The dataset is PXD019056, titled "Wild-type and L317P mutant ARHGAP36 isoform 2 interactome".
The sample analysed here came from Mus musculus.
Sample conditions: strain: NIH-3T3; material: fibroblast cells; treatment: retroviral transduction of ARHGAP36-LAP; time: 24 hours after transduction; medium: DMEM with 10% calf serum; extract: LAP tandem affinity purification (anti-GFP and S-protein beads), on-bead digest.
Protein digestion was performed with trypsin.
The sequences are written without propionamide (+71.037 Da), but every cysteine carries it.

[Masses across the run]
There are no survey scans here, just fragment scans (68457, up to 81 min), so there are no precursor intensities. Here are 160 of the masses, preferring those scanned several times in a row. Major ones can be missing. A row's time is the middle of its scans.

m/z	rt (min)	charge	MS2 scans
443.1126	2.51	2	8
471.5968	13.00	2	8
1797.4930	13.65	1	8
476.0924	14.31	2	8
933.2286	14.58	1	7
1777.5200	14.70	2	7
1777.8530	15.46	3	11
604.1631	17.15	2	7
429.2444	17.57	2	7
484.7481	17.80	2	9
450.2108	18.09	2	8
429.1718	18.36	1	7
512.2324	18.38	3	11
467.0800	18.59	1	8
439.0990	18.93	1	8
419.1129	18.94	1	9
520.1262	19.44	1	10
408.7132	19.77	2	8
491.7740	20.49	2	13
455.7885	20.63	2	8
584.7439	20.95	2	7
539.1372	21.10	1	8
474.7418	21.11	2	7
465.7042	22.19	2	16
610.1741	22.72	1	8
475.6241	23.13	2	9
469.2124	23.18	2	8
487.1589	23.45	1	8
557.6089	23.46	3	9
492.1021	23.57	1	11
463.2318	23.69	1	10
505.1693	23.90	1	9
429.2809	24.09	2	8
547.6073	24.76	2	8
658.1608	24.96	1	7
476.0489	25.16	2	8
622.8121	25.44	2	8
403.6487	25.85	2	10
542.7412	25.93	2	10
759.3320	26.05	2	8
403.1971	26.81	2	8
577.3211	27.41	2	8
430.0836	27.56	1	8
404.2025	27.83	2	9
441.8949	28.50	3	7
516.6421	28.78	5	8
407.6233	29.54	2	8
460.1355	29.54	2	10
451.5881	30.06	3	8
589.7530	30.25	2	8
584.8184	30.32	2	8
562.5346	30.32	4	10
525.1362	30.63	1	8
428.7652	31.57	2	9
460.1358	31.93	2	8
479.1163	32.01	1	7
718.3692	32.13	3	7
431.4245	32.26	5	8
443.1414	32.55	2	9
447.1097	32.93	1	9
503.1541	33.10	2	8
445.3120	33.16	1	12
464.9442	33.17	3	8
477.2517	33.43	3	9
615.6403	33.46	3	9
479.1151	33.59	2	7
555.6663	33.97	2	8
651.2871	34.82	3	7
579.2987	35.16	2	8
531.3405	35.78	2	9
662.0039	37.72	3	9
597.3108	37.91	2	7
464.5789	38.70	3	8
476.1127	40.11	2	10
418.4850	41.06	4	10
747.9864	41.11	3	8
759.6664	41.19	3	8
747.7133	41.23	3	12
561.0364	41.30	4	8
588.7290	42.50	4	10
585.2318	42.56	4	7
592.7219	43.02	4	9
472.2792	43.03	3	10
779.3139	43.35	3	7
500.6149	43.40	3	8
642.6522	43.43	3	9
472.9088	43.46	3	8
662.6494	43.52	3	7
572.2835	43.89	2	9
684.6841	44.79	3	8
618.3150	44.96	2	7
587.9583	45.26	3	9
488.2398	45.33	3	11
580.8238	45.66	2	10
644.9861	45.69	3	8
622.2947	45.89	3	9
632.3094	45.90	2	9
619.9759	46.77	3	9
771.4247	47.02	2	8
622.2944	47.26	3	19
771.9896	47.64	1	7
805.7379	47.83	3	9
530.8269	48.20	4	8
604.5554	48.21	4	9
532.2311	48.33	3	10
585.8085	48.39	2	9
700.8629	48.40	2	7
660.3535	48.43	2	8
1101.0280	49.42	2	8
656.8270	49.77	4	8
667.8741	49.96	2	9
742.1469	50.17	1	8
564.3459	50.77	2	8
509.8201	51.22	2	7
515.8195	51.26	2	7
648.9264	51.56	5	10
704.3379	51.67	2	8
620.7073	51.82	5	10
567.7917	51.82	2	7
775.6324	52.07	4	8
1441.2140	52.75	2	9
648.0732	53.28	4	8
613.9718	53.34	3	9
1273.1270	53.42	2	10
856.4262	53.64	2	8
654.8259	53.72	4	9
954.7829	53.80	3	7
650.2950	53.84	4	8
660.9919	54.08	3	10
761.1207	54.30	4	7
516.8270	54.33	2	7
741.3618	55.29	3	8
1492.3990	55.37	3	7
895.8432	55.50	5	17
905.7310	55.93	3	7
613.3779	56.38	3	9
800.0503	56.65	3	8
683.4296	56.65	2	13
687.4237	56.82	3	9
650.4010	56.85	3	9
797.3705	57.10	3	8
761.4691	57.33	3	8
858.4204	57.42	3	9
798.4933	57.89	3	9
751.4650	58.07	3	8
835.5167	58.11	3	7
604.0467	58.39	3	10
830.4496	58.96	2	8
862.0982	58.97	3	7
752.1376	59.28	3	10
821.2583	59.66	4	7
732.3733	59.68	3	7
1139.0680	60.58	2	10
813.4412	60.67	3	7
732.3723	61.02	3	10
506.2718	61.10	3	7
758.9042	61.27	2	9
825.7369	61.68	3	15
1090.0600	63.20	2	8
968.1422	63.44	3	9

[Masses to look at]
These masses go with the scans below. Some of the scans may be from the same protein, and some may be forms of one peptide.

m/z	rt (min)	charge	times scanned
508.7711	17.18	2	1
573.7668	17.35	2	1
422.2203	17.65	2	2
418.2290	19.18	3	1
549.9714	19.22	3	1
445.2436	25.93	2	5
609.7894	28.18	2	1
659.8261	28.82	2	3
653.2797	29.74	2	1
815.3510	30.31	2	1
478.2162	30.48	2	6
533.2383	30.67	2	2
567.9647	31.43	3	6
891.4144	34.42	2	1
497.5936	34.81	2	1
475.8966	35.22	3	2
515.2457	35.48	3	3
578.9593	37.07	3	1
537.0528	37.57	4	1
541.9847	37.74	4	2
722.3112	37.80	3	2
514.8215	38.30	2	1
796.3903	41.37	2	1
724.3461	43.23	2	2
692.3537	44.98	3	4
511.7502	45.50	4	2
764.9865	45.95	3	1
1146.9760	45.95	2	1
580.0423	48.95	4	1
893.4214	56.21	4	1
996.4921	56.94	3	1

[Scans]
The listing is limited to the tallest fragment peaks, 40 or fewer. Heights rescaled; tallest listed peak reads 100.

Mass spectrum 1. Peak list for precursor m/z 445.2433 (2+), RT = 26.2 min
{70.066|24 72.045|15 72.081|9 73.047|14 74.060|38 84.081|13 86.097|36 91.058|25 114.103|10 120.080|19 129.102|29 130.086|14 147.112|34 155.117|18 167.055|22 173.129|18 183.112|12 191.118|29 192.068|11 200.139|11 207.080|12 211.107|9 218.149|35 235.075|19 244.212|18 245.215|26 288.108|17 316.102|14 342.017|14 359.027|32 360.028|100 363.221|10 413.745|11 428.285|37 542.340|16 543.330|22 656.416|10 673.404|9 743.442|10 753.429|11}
Fragment matches: no assignments
Proposed peptide: unidentified

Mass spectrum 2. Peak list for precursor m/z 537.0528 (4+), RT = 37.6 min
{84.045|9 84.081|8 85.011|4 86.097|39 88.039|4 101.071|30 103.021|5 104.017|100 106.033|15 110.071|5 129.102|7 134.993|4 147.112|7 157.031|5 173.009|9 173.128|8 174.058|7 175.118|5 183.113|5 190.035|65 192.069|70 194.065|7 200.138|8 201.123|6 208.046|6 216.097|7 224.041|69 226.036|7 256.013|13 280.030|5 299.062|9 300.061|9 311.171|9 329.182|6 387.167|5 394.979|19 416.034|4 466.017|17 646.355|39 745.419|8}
Fragment matches: no assignments
Proposed peptide: no peptide assigned

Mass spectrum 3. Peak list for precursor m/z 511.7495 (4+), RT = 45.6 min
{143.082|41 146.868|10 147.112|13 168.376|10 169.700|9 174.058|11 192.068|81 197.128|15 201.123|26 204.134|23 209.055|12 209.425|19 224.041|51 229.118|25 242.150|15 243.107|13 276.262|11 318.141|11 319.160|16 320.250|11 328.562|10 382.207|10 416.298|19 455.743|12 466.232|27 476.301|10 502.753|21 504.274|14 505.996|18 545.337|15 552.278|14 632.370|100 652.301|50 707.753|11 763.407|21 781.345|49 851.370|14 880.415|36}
Fragment matches: y1 +K at 147.112, y3 +LR at 416.298, y4 +E at 545.337, y5 +S at 632.370, y6 +M at 763.407, y6 2+ at 382.207, y7 2+ +F at 455.743, b2 +NQ at 243.107
Proposed peptide: NQEEYKEVNFMSELRK
Probability correct: 90%

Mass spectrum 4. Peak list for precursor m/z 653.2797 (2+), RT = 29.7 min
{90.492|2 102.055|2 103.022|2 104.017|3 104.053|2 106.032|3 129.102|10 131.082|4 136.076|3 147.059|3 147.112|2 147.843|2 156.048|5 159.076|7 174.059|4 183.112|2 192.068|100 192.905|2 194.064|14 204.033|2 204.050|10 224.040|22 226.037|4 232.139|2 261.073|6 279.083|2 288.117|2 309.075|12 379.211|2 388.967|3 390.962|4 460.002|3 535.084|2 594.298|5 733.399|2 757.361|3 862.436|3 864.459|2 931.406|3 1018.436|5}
Fragment matches: y2 +GR at 232.139, y3 +F at 379.211, y5 +SQ at 594.298, y6 +Y at 757.361, y7 +C at 931.406, y8 +S at 1018.436, b2 +SA at 159.076, b3 +E at 288.117, a2 at 131.082, imm E at 102.055, imm Y at 136.076
Proposed peptide: SAESCYSQFGR
Probability correct: 90%

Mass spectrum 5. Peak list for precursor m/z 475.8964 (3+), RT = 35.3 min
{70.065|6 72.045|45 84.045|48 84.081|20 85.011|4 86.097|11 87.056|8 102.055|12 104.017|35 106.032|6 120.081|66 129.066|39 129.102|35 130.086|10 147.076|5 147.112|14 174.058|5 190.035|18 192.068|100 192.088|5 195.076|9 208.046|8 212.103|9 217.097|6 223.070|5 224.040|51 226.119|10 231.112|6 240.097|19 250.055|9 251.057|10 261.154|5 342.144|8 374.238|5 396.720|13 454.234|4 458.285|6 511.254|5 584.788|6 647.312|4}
Fragment matches: y1 +K at 147.112, y2 +N at 261.154, y3 +L at 374.238, y6 2+ +FRD at 396.720, y7 2+ +D at 454.234, y8 2+ +N at 511.254, y9 2+ +F at 584.788, y1-H2O at 129.102, y1-NH3 at 130.086, b2-H2O at 240.097, a1 at 102.055, imm E-H2O at 84.045, imm K-NH3 at 84.081, imm L/I at 86.097, imm N at 87.056, imm F at 120.081
Proposed peptide: EQFNDFRDLNK
Probability correct: 99%

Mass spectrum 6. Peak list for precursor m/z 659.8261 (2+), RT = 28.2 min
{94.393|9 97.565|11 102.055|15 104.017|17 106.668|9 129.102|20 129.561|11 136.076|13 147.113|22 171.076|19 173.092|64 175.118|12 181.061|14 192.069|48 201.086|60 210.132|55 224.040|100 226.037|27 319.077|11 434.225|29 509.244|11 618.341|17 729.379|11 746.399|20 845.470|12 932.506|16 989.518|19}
Fragment matches: y1 +K at 147.113, y4 +TEG at 434.225, y6 +AI at 618.341, y7 +Q at 746.399, y8 +V at 845.470, y9 +S at 932.506, y10 +G at 989.518, b2 +AE at 201.086, y1-H2O at 129.102, y7-NH3 at 729.379, a2 at 173.092, imm E at 102.055
Proposed peptide: AEEGSVQAITEGK
Probability correct: 99%

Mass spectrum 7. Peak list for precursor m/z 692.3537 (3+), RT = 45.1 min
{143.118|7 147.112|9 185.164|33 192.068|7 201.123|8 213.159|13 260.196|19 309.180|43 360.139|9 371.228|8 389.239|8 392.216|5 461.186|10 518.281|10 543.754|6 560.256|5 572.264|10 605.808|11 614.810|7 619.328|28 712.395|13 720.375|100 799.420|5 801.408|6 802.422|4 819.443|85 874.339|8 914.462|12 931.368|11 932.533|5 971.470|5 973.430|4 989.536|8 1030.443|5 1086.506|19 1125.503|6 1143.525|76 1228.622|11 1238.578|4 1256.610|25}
Fragment matches: y1 +K at 147.112, y2 +L at 260.196, y3 +E at 389.239, y4 +E at 518.281, y5 +T at 619.328, y6 +T at 720.375, y7 +V at 819.443, y8 +L at 932.533, y9 +G at 989.536, b2 +IV at 213.159, b6 at 712.395, b7 +S at 799.420, b8 +D at 914.462, b9 +G at 971.470, b10 +D at 1086.506, b10 2+ at 543.754, b11 +G at 1143.525, b11 2+ at 572.264, b12 +L at 1256.610, y3-H2O at 371.228, y7-NH3 at 802.422, b11-H2O at 1125.503, a2 at 185.164, int(VT) at 201.123, int(TEE) at 360.139, int(TTEE) at 461.186
Proposed peptide: IVDRIDSDGDGLVTTEELK
Probability correct: 99%

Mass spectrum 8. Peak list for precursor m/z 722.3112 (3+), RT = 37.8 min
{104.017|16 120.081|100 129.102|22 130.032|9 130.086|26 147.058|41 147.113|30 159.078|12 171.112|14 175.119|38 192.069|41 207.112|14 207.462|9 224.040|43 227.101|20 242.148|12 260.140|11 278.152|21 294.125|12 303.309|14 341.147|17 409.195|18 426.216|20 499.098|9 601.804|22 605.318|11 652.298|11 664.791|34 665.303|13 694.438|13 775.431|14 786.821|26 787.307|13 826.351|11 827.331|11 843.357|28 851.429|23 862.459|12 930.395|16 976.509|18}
Fragment matches: y1 +R at 175.119, y6 at 851.429, y6 2+ at 426.216, y10 2+ at 664.791, y12 2+ +ED at 786.821, y13 2+ +L at 843.357, y14 2+ +C at 930.395, b2 +AS at 159.078, a3 at 278.152, imm F at 120.081
Proposed peptide: ASFCLEDTSCDYGYHRR
Probability correct: 90%
Apparently also in the isolation window: LGAPENSGISTLER/2 at m/z 722.38, with b2 at 171.112, b3 at 242.148, y7 at 775.431, y8 at 862.459, y9 at 976.509

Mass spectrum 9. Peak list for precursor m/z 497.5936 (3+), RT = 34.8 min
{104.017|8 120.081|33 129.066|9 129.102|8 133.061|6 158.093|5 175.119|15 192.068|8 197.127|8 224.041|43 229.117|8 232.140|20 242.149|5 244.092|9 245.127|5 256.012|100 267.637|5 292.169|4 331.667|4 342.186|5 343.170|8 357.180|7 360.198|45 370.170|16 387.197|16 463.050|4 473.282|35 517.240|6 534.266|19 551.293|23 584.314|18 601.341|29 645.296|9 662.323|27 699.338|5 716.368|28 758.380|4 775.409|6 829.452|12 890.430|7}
Fragment matches: y1 +R at 175.119, y4 +LGQ at 473.282, y7 +TNS at 775.409, b3 +LVM(ox) at 360.198, b7 at 716.368, y1-NH3 at 158.093, y3-NH3 at 343.170, y7-NH3 at 758.380, b3-H2O at 342.186, int(AGEV) at 357.180
Proposed peptide: LVM(ox)AGEVTNSLGQR
Probability correct: 90%

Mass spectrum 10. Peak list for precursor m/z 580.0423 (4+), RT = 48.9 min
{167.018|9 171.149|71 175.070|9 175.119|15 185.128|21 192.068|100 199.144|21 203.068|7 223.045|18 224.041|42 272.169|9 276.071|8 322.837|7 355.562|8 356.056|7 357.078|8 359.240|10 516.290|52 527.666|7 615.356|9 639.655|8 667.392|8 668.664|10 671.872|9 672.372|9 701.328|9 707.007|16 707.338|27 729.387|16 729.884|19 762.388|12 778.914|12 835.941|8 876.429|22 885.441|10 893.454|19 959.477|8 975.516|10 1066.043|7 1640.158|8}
Fragment matches: y1 +R at 175.119, y3 +AL at 359.240, y11 2+ at 671.872, y12 2+ +D at 729.387, y13 2+ +V at 778.914, y14 2+ +N at 835.941, y15 2+ +D at 893.454, y16 3+ +M at 639.655, y17 3+ +S at 668.664, y18 3+ +D at 707.007, b2 +VV at 199.144, a2 at 171.149, y11 2+ isotope at 672.372, y18 3+ isotope at 707.338, y12 2+ isotope at 729.884
Proposed peptide: VVDSMDNVDKVVQEREDALR
Probability correct: 99%

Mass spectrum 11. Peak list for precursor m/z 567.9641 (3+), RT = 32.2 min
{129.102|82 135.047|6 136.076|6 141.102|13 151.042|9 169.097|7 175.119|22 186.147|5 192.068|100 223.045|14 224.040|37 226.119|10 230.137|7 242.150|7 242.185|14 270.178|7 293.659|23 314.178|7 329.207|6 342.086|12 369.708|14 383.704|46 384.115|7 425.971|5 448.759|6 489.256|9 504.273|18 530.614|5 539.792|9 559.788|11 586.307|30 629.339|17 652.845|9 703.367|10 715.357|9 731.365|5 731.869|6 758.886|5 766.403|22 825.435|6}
Fragment matches: y1 +R at 175.119, y4 +GAW at 489.256, y5 +P at 586.307, y5 2+ at 293.659, y8 +PAA at 825.435, y12 2+ at 652.845, y13 2+ +T at 703.367, b2 +AP at 169.097, y14-NH3 2+ at 758.886, a2 at 141.102, int(APG) at 226.119
Proposed peptide: APQTPREPPAAPGAWR
Probability correct: 90%

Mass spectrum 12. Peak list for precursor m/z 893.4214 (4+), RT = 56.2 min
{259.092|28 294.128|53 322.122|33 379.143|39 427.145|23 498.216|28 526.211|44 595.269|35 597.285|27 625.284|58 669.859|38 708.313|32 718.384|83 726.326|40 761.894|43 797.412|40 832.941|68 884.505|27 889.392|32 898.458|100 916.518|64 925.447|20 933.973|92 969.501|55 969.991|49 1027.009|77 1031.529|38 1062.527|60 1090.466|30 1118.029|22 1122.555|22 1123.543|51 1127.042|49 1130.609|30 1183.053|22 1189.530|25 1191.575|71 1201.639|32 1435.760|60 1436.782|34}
Fragment matches: y8 at 916.518, y10 +VD at 1130.609, y11 +A at 1201.639, y12 2+ +H at 669.859, y13 +P at 1435.760, y13 2+ at 718.384, y14 2+ +S at 761.894, y15 2+ +A at 797.412, y16 2+ +A at 832.941, y17 2+ +M at 898.458, y18 2+ +A at 933.973, y19 2+ +A at 969.501, y20 2+ +D at 1027.009, y21 2+ +A at 1062.527, y22 2+ +E at 1127.042, y23 2+ +E at 1191.575, b2 +CF at 322.122, b3 +G at 379.143, b4 +F at 526.211, b5 +V at 625.284, b6 +T at 726.326, b7 +Y at 889.392, b9 +SN at 1090.466, b10 +V at 1189.530, y22-H2O 2+ at 1118.029, y23-NH3 2+ at 1183.053, b6-H2O at 708.313, a2 at 294.128, a4 at 498.216, a5 at 597.285, int(EE) at 259.092
Proposed peptide: CFGFVTYSNVEEADAAMAASPHAVDGNTVELKR
Probability correct: 99%

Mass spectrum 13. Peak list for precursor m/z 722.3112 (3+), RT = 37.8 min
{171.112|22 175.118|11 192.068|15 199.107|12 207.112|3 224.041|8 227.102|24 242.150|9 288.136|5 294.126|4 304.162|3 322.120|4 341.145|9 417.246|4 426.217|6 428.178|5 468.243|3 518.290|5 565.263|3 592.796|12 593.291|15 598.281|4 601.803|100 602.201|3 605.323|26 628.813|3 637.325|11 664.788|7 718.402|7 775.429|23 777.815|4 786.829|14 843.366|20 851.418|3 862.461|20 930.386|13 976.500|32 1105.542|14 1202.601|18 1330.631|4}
The same precursor as scan 8 and at about the same time. Recurring here: scan 8's y1, y6, y6 2+, y10 2+, y12 2+, y13 2+ and y14 2+.
Fragment matches: y1 +R at 175.118, y6 at 851.418, y6 2+ at 426.217, y10 2+ at 664.788, y12 2+ +ED at 786.829, y13 2+ +L at 843.366, y14 2+ +C at 930.386, y12-H2O 2+ at 777.815, b3-H2O at 288.136
Proposed peptide: ASFCLEDTSCDYGYHRR
Probability correct: 90%
Apparently also in the isolation window: LGAPENSGISTLER/2 at m/z 722.38, with b2 at 171.112, b3 at 242.150, y2 at 304.162, y3 at 417.246, b5 at 468.243, y4 at 518.290, y5 at 605.323, y6 at 718.402, y7 at 775.429, y8 at 862.461, y9 at 976.500, y10 at 1105.542, y11 at 1202.601

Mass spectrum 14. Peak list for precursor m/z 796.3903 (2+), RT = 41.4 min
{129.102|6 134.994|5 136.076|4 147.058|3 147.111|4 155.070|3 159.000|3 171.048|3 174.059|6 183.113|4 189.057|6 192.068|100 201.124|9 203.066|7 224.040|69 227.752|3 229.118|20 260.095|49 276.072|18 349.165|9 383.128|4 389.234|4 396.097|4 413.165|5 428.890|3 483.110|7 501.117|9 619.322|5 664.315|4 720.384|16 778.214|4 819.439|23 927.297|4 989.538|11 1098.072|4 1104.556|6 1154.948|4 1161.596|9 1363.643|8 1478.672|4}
Relative to scan 7, the neutral mass is about 483.27 Da lighter. Shared peaks include that scan's y1, y3, y5, y6, y7 and y9. Shifted by that mass: that scan's b6 to 229.118 (b2 here).
Fragment matches: y1 +K at 147.111, y3 +EL at 389.234, y5 +TE at 619.322, y6 +T at 720.384, y7 +V at 819.439, y9 +GL at 989.538, y10 +D at 1104.556, y11 +G at 1161.596, y13 +SD at 1363.643, y14 +D at 1478.672, b2 +ID at 229.118, y1-H2O at 129.102, b4-H2O at 413.165, a2 at 201.124
Proposed peptide: IDSDGDGLVTTEELK
Probability correct: 99%

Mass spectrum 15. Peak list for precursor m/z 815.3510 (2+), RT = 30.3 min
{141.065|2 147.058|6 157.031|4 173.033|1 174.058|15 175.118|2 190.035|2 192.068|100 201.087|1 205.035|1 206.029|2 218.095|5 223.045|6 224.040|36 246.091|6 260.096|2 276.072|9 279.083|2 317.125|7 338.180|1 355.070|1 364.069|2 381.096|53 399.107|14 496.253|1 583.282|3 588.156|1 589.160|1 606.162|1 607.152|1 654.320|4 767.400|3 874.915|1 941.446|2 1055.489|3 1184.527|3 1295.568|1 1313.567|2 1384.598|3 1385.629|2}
Fragment matches: y1 +R at 175.118, y2 +Y at 338.180, y4 +SA at 496.253, y5 +S at 583.282, y6 +A at 654.320, y7 +L at 767.400, y8 +C at 941.446, y9 +N at 1055.489, y10 +E at 1184.527, y11 +E at 1313.567, y12 +A at 1384.598, b2 +CA at 246.091, b3 +A at 317.125, y11-H2O at 1295.568, a1 at 147.058, a2 at 218.095
Proposed peptide: CAAEENCLASSAYR
Probability correct: 99%

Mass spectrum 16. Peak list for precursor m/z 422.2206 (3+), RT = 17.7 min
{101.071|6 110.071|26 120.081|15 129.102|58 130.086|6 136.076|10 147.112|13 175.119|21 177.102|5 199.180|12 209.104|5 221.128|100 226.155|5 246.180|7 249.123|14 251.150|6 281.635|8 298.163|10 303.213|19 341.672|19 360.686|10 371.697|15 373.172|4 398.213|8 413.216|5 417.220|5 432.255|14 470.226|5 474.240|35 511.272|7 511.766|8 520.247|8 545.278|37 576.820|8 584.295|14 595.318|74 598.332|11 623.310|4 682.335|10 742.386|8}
Fragment matches: y1 +R at 175.119, y5 at 417.220, y6 +G at 474.240, y7 +A at 545.278, y8 +H at 682.335, y8 2+ at 341.672, y9 2+ +I at 398.213, y11 2+ +ED at 520.247, y12 2+ +K at 584.295, b2 +PK at 226.155, b4 +ED at 470.226, b6 2+ +IH at 360.686, int(KED) at 373.172, imm H at 110.071
Proposed peptide: PKEDIHAGGGGAR
Probability correct: 90%

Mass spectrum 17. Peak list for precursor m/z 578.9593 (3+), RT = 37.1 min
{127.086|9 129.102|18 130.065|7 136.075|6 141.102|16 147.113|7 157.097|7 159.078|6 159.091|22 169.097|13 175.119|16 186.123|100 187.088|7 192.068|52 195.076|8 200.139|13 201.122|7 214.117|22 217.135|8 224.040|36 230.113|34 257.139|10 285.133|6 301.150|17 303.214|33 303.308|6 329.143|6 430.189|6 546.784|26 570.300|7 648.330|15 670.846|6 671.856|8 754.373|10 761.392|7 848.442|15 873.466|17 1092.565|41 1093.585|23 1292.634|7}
Fragment matches: y1 +R at 175.119, y2 +K at 303.214, y5 +ETD at 648.330, y7 +SL at 848.442, y9 +PF at 1092.565, y9 2+ at 546.784, y11 +AE at 1292.634, y13 2+ +TQ at 761.392, b2 +NV at 214.117, a2 at 186.123, int(VT) at 201.122, int(TQ) at 230.113, int(TQA) at 301.150, int(QAE) at 329.143, int(TQAE) at 430.189
Proposed peptide: NVTQAEPFSLETDKR
Probability correct: 99%

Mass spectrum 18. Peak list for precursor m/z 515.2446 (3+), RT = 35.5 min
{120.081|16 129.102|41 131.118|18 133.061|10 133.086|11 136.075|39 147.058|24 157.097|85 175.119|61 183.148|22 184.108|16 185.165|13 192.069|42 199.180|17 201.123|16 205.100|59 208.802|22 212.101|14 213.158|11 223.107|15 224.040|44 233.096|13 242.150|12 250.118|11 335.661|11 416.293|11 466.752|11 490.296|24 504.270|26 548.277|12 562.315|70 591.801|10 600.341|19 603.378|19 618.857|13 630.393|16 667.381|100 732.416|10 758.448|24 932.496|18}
Fragment matches: y1 +R at 175.119, y3 +LK at 416.293, y5 +DV at 630.393, y6 +Q at 758.448, y7 +C at 932.496, y7 2+ at 466.752, y8 2+ +Y at 548.277, y9 2+ +S at 591.801, b2 +TM at 233.096, a2 at 205.100, imm Y at 136.075
Proposed peptide: TMESYCQDVLKR
Probability correct: 99%

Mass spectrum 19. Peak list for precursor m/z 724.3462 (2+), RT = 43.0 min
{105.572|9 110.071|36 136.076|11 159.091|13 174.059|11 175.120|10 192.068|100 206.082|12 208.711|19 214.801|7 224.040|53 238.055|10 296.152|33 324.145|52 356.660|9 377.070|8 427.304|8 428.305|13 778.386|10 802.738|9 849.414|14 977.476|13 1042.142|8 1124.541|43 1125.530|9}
Fragment matches: y1 +R at 175.120, y8 at 778.386, y9 +A at 849.414, y10 +Q at 977.476, y11 +F at 1124.541, b2 +HW at 324.145, a2 at 296.152, imm H at 110.071, imm W at 159.091
Proposed peptide: HWFQAGFSPSGAR
Probability correct: 90%

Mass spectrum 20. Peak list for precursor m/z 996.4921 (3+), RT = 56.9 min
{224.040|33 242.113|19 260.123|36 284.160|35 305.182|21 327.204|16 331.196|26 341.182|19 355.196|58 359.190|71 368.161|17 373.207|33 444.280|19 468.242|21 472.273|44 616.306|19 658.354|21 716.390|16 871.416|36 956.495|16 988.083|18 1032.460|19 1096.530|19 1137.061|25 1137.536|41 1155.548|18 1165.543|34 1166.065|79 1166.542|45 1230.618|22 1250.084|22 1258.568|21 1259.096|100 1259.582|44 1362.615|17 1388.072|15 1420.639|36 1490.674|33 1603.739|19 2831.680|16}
Fragment matches: y3 +SAK at 305.182, y4 +Y at 468.242, y10 at 1096.530, y12 +HE at 1362.615, y14 +AG at 1490.674, y15 +I at 1603.739, y21 2+ at 1137.061, y22 2+ +G at 1165.543, y23 2+ +W at 1258.568, b4 at 373.207, b5 +V at 472.273, b6 +W at 658.354, y23-NH3 2+ at 1250.084, b3-H2O at 284.160, b4-H2O at 355.196, a5 at 444.280, int(TSA-H2O) at 242.113, int(TSA) at 260.123, int(TSAV) at 359.190
Proposed peptide: ITSAVWGPLGECVIAGHESGELNQYSAK
Probability correct: 90%

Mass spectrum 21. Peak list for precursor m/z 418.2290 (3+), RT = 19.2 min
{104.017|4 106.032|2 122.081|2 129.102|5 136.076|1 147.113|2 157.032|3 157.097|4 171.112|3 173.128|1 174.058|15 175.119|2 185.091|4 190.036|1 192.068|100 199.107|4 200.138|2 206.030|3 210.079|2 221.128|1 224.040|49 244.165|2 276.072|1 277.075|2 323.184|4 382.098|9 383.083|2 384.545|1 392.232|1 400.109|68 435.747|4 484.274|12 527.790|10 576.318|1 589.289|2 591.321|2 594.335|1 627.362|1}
Fragment matches: y1 +R at 175.119, y6 at 627.362, y8 2+ +GV at 392.232, y9 2+ +S at 435.747, y10 2+ +P at 484.274, y10 3+ at 323.184, y11 2+ +S at 527.790, y12 2+ +P at 576.318, y12 3+ at 384.545, b2 +TP at 199.107, a2 at 171.112
Proposed peptide: TPSPSGVAAGRPR
Probability correct: 90%

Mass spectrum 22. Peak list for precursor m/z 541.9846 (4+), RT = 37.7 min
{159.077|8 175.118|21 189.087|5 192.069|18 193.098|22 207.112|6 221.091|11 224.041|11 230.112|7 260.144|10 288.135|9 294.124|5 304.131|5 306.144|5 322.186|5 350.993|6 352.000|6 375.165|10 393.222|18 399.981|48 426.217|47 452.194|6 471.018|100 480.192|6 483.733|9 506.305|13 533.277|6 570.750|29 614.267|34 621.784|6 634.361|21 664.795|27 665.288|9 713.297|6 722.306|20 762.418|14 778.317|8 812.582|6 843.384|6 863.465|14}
The same neutral mass as scan 8, at another charge and at about the same time. The peaks in common include scan 8's b2, y1, y6 2+ and y10 2+.
Fragment matches: y1 +R at 175.118, y6 2+ at 426.217, y7 2+ +D at 483.733, y8 2+ +C at 570.750, y9 2+ +S at 614.267, y10 2+ +T at 664.795, y13 2+ +LED at 843.384, b2 +AS at 159.077, b3 +F at 306.144, b4 +C at 480.192, b6 +LE at 722.306, y11-H2O 2+ at 713.297, y12-NH3 2+ at 778.317, b3-H2O at 288.135, a4 at 452.194
Proposed peptide: ASFCLEDTSCDYGYHRR
Probability correct: 99%

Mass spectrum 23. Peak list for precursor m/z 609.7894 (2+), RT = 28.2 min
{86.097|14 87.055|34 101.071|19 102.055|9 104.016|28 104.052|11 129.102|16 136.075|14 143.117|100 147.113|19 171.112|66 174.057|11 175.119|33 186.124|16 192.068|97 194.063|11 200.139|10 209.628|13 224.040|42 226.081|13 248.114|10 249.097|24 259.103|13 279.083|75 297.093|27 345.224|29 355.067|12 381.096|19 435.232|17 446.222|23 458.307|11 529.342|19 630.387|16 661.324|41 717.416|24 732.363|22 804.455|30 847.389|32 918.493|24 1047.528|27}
Fragment matches: y1 +R at 175.119, y3 +PY at 435.232, y5 +PE at 661.324, y6 +A at 732.363, y7 +D at 847.389, b3 +GSN at 259.103, imm L/I at 86.097, imm N at 87.055, imm E at 102.055, imm Y at 136.075
Proposed peptide: GSNLDAPEPYR
Probability correct: 99%

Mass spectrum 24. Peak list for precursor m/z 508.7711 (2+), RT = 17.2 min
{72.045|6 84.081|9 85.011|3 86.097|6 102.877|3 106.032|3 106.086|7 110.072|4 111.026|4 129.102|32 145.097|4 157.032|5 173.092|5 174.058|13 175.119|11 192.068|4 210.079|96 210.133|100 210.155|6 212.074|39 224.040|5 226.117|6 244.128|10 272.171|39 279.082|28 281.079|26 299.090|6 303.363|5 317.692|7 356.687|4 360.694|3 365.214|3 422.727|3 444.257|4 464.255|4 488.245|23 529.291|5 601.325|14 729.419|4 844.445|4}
Fragment matches: y1 +R at 175.119, y2 +P at 272.171, y4 +SE at 488.245, y5 +I at 601.325, y6 +K at 729.419, y6 2+ at 365.214, y7 +D at 844.445, y7 2+ at 422.727, b2 +AT at 173.092, b5 +DKI at 529.291, y8-H2O 2+ at 464.255, a2 at 145.097, imm K-NH3 at 84.081, imm L/I at 86.097
Proposed peptide: ATDKISEPR
Probability correct: 99%

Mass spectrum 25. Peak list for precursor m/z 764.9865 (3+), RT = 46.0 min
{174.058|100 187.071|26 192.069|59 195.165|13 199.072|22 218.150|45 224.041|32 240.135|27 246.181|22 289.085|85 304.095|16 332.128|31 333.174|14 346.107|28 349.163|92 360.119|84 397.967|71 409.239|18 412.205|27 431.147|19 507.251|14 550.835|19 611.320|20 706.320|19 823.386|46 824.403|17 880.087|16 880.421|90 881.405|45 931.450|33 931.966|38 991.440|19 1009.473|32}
Fragment matches: y2 +VK at 246.181, y3 +Y at 409.239, y5 +AM at 611.320, y7 2+ +PD at 412.205, y8 +G at 880.421, y9 +E at 1009.473, b1 +(ac)-M at 174.058, b2 +D at 289.085, b3 +G at 346.107, y9-H2O at 991.440
Proposed peptide: (ac)-MDGEEKTYGGCEGPDAMYVK
Probability correct: 90%

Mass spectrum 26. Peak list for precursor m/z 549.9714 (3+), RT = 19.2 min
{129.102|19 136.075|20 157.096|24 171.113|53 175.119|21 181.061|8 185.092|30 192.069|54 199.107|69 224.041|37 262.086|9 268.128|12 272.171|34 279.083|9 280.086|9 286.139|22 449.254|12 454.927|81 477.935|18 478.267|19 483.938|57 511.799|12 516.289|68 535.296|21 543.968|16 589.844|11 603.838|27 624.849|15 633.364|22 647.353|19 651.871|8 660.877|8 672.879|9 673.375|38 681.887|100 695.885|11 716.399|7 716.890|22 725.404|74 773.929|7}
Against scan 21, this peptide measures about 395.23 Da heavier. Shared peaks include scan 21's b2 and y1. Shifted by that mass, divided by the ion's charge: that scan's y8 2+ to 589.844 (y12 2+ here), y9 2+ to 633.364 (y13 2+ here), y10 2+ to 681.887 (y14 2+ here), y10 3+ to 454.927 (y14 3+ here), y11 2+ to 725.404 (y15 2+ here).
Fragment matches: y1 +R at 175.119, y10 2+ at 511.799, y12 2+ +GV at 589.844, y13 2+ +S at 633.364, y14 2+ +P at 681.887, y14 3+ at 454.927, y15 2+ +S at 725.404, y15 3+ at 483.938, y16 2+ +P at 773.929, y16 3+ at 516.289, b2 +TP at 199.107, b3 +S at 286.139, y13-NH3 2+ at 624.849, y14-H2O 2+ at 672.879, y14-NH3 2+ at 673.375, y15-H2O 2+ at 716.399, y15-NH3 2+ at 716.890, b3-H2O at 268.128, a2 at 171.113, p-H2O 3+ at 543.968, int(GV-CO) at 129.102, int(GV) at 157.096, int(PS) at 185.092
Proposed peptide: TPSPSGVAAGRPRPAAR
Probability correct: 90%

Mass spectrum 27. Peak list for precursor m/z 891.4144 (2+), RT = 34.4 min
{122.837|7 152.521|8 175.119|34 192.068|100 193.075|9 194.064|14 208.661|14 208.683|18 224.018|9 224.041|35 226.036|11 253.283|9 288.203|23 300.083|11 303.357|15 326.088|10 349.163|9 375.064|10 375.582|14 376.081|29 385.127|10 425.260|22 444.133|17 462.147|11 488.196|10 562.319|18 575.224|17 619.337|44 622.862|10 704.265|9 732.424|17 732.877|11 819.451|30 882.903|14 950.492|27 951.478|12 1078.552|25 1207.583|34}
Fragment matches: y1 +R at 175.119, y2 +I at 288.203, y3 +H at 425.260, y4 +H at 562.319, y5 +G at 619.337, y6 +I at 732.424, y7 +S at 819.451, y8 +M at 950.492, y9 +Q at 1078.552, y10 +E at 1207.583, y13 2+ +SGL at 732.877, b5 at 462.147, b6 +L at 575.224, b7 +E at 704.265, b3-H2O at 300.083, b5-H2O at 444.133, p-NH3 2+ at 882.903
Proposed peptide: DSDSGLEQMSIGHHIR
Probability correct: 99%

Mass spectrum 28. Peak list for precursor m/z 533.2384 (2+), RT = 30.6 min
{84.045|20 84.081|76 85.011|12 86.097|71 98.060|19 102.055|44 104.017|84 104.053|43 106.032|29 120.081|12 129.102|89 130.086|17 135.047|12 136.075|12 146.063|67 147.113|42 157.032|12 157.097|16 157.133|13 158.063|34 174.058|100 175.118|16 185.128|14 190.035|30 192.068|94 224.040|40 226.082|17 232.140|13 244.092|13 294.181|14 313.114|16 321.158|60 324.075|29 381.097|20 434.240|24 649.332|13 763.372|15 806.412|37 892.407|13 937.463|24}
Fragment matches: y1 +K at 147.113, y2 +C at 321.158, y3 +L at 434.240, y5 +SQ at 649.332, y6 +N at 763.372, y7 +E at 892.407, b1 +(ac)-M at 174.058, y1-H2O at 129.102, y1-NH3 at 130.086, a1 at 146.063, imm E-H2O at 84.045, imm K-NH3 at 84.081, imm L/I at 86.097, imm E at 102.055, imm M at 104.053
Proposed peptide: (ac)-MENSQLCK
Probability correct: 99%

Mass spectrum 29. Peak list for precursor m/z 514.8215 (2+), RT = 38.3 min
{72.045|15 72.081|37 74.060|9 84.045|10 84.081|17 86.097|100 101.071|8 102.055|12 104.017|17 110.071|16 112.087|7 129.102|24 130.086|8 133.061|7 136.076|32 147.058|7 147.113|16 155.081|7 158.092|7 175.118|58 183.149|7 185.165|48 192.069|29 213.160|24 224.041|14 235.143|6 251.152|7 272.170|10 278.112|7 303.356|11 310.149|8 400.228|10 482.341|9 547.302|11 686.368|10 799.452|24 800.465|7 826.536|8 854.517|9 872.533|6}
Fragment matches: y1 +R at 175.118, y3 +PQ at 400.228, y4 +F at 547.302, b2 +VL at 213.160, b4 +LR at 482.341, b7 +FPQ at 854.517, y1-NH3 at 158.092, y5-NH3 at 686.368, y6-NH3 at 799.452, a2 at 185.165, imm V at 72.081, imm Q-NH3 at 84.045, imm L/I at 86.097, imm Q at 101.071, imm R-NH3 at 112.087
Proposed peptide: VLLRFPQR
Probability correct: 95%

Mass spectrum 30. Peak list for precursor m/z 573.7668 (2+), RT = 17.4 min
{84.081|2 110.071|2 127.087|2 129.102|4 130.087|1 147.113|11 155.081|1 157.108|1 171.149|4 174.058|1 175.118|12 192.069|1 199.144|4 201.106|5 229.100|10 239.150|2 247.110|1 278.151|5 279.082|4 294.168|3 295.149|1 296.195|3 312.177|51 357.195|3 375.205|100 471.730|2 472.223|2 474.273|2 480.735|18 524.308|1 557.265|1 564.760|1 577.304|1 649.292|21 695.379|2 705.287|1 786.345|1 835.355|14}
Fragment matches: y1 +R at 175.118, y2 +H at 312.177, y5 +DYD at 705.287, y7 2+ +VR at 480.735, b5 at 557.265, b7 +YD at 835.355, y1-H2O at 157.108, y2-H2O at 294.168, y2-NH3 at 295.149, y7-H2O 2+ at 471.730, y7-NH3 2+ at 472.223, p-H2O 2+ at 564.760, imm H at 110.071
Proposed peptide: ADVRDYDHR
Probability correct: 98%

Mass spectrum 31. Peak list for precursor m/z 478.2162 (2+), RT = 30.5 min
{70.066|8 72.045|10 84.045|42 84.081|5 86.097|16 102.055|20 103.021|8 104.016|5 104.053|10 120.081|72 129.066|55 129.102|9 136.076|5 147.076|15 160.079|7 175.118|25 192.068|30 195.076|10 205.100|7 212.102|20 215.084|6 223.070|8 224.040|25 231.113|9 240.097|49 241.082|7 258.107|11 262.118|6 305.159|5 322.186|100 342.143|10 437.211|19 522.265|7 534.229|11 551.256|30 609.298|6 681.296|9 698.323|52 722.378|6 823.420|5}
Fragment matches: y1 +R at 175.118, y2 +F at 322.186, y3 +D at 437.211, y4 +N at 551.256, y5 +F at 698.323, b2 +EQ at 258.107, y2-NH3 at 305.159, y4-NH3 at 534.229, y5-NH3 at 681.296, b2-H2O at 240.097, b2-NH3 at 241.082, a1 at 102.055, int(FN) at 262.118, imm E-H2O at 84.045, imm F at 120.081
Proposed peptide: EQFNDFR
Probability correct: 99%

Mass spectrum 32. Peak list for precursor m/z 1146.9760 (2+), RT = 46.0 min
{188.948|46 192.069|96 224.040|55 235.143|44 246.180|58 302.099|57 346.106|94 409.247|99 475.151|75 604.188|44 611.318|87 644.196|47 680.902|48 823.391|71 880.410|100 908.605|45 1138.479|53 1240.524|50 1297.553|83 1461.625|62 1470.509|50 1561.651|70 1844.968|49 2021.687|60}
Same neutral mass as scan 25, in a different charge state and at about the same time. Recurring here: scan 25's b3, y2, y3, y5 and y8.
Fragment matches: y2 +VK at 246.180, y3 +Y at 409.247, y5 +AM at 611.318, y7 +PD at 823.391, y8 +G at 880.410, y11 +GCE at 1240.524, y12 +G at 1297.553, y14 +TY at 1561.651, b3 +(ac)-MDG at 346.106, b4 +E at 475.151, b5 +E at 604.188, p-NH3 2+ at 1138.479
Proposed peptide: (ac)-MDGEEKTYGGCEGPDAMYVK
Probability correct: 99%

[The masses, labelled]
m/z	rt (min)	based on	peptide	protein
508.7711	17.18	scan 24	ATDKISEPR	Fbxo30
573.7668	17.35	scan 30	ADVRDYDHR	Lox
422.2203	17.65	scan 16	PKEDIHAGGGGAR	Hnrnpa0
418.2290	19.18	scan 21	TPSPSGVAAGRPR	Lox
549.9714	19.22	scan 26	TPSPSGVAAGRPRPAAR	Lox
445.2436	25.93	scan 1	unassigned	-
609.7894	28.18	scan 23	GSNLDAPEPYR	Dnmt1
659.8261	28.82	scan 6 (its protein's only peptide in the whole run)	AEEGSVQAITEGK	Tulp4 (rests on one peptide)
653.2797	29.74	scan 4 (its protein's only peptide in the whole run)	SAESCYSQFGR	Setd2 (rests on one peptide)
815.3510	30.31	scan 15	CAAEENCLASSAYR	Lox
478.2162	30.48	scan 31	EQFNDFR	Rcn1
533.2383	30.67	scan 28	(ac)-MENSQLCK	Hnrnpa0
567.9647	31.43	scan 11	APQTPREPPAAPGAWR	Lox
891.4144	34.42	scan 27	DSDSGLEQMSIGHHIR	Mlf2
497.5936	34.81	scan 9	LVM(ox)AGEVTNSLGQR	Dnmt1
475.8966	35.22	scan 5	EQFNDFRDLNK	Rcn1
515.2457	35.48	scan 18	TMESYCQDVLKR	Gnl3l
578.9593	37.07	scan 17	NVTQAEPFSLETDKR	Tpx2
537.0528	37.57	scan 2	unassigned	-
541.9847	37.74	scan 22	ASFCLEDTSCDYGYHRR	Lox
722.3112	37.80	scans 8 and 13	ASFCLEDTSCDYGYHRR	Lox
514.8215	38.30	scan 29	VLLRFPQR	Lox (or a close relative)
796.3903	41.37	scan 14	IDSDGDGLVTTEELK	Rcn1
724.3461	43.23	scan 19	HWFQAGFSPSGAR	Lox
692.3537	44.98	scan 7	IVDRIDSDGDGLVTTEELK	Rcn1
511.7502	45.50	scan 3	NQEEYKEVNFMSELRK	Tpx2
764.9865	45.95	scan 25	(ac)-MDGEEKTYGGCEGPDAMYVK	Eloc
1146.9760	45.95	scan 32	(ac)-MDGEEKTYGGCEGPDAMYVK	Eloc
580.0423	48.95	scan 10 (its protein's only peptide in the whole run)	VVDSMDNVDKVVQEREDALR	Mrpl47 (rests on one peptide)
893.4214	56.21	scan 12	CFGFVTYSNVEEADAAMAASPHAVDGNTVELKR	Hnrnpa0
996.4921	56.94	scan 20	ITSAVWGPLGECVIAGHESGELNQYSAK	Eif3i

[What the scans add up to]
- Scans 3 and 17: 2 peptides of Targeting protein for Xklp2 (Tpx2, A2APB8). These scans cover residues 276-291 and 585-599 of its 745 residues.
- Scans 5, 7, 14 and 31: 4 peptides of Reticulocalbin-1 (Rcn1, Q05186). These scans cover residues 81-99 and 244-254 of its 325 residues.
- Scans 8, 11, 13, 15, 19, 21, 22, 26, 29 and 30: 8 peptides of Protein-lysine 6-oxidase (Lox, P28301). These scans cover residues 22-37, 100-129, 232-262 and 315-331 of its 411 residues. 1 of the peptides could also come from a close relative.
- Scans 9 and 23: 2 peptides of DNA (cytosine-5)-methyltransferase 1 (Dnmt1, P13864). These scans cover residues 986-996 and 1200-1213 of its 1620 residues.
- Scans 12, 16 and 28: 3 peptides of Heterogeneous nuclear ribonucleoprotein A0 (Hnrnpa0, Q9CX86). These scans cover residues 1-8, 49-81 and 175-187 of its 305 residues.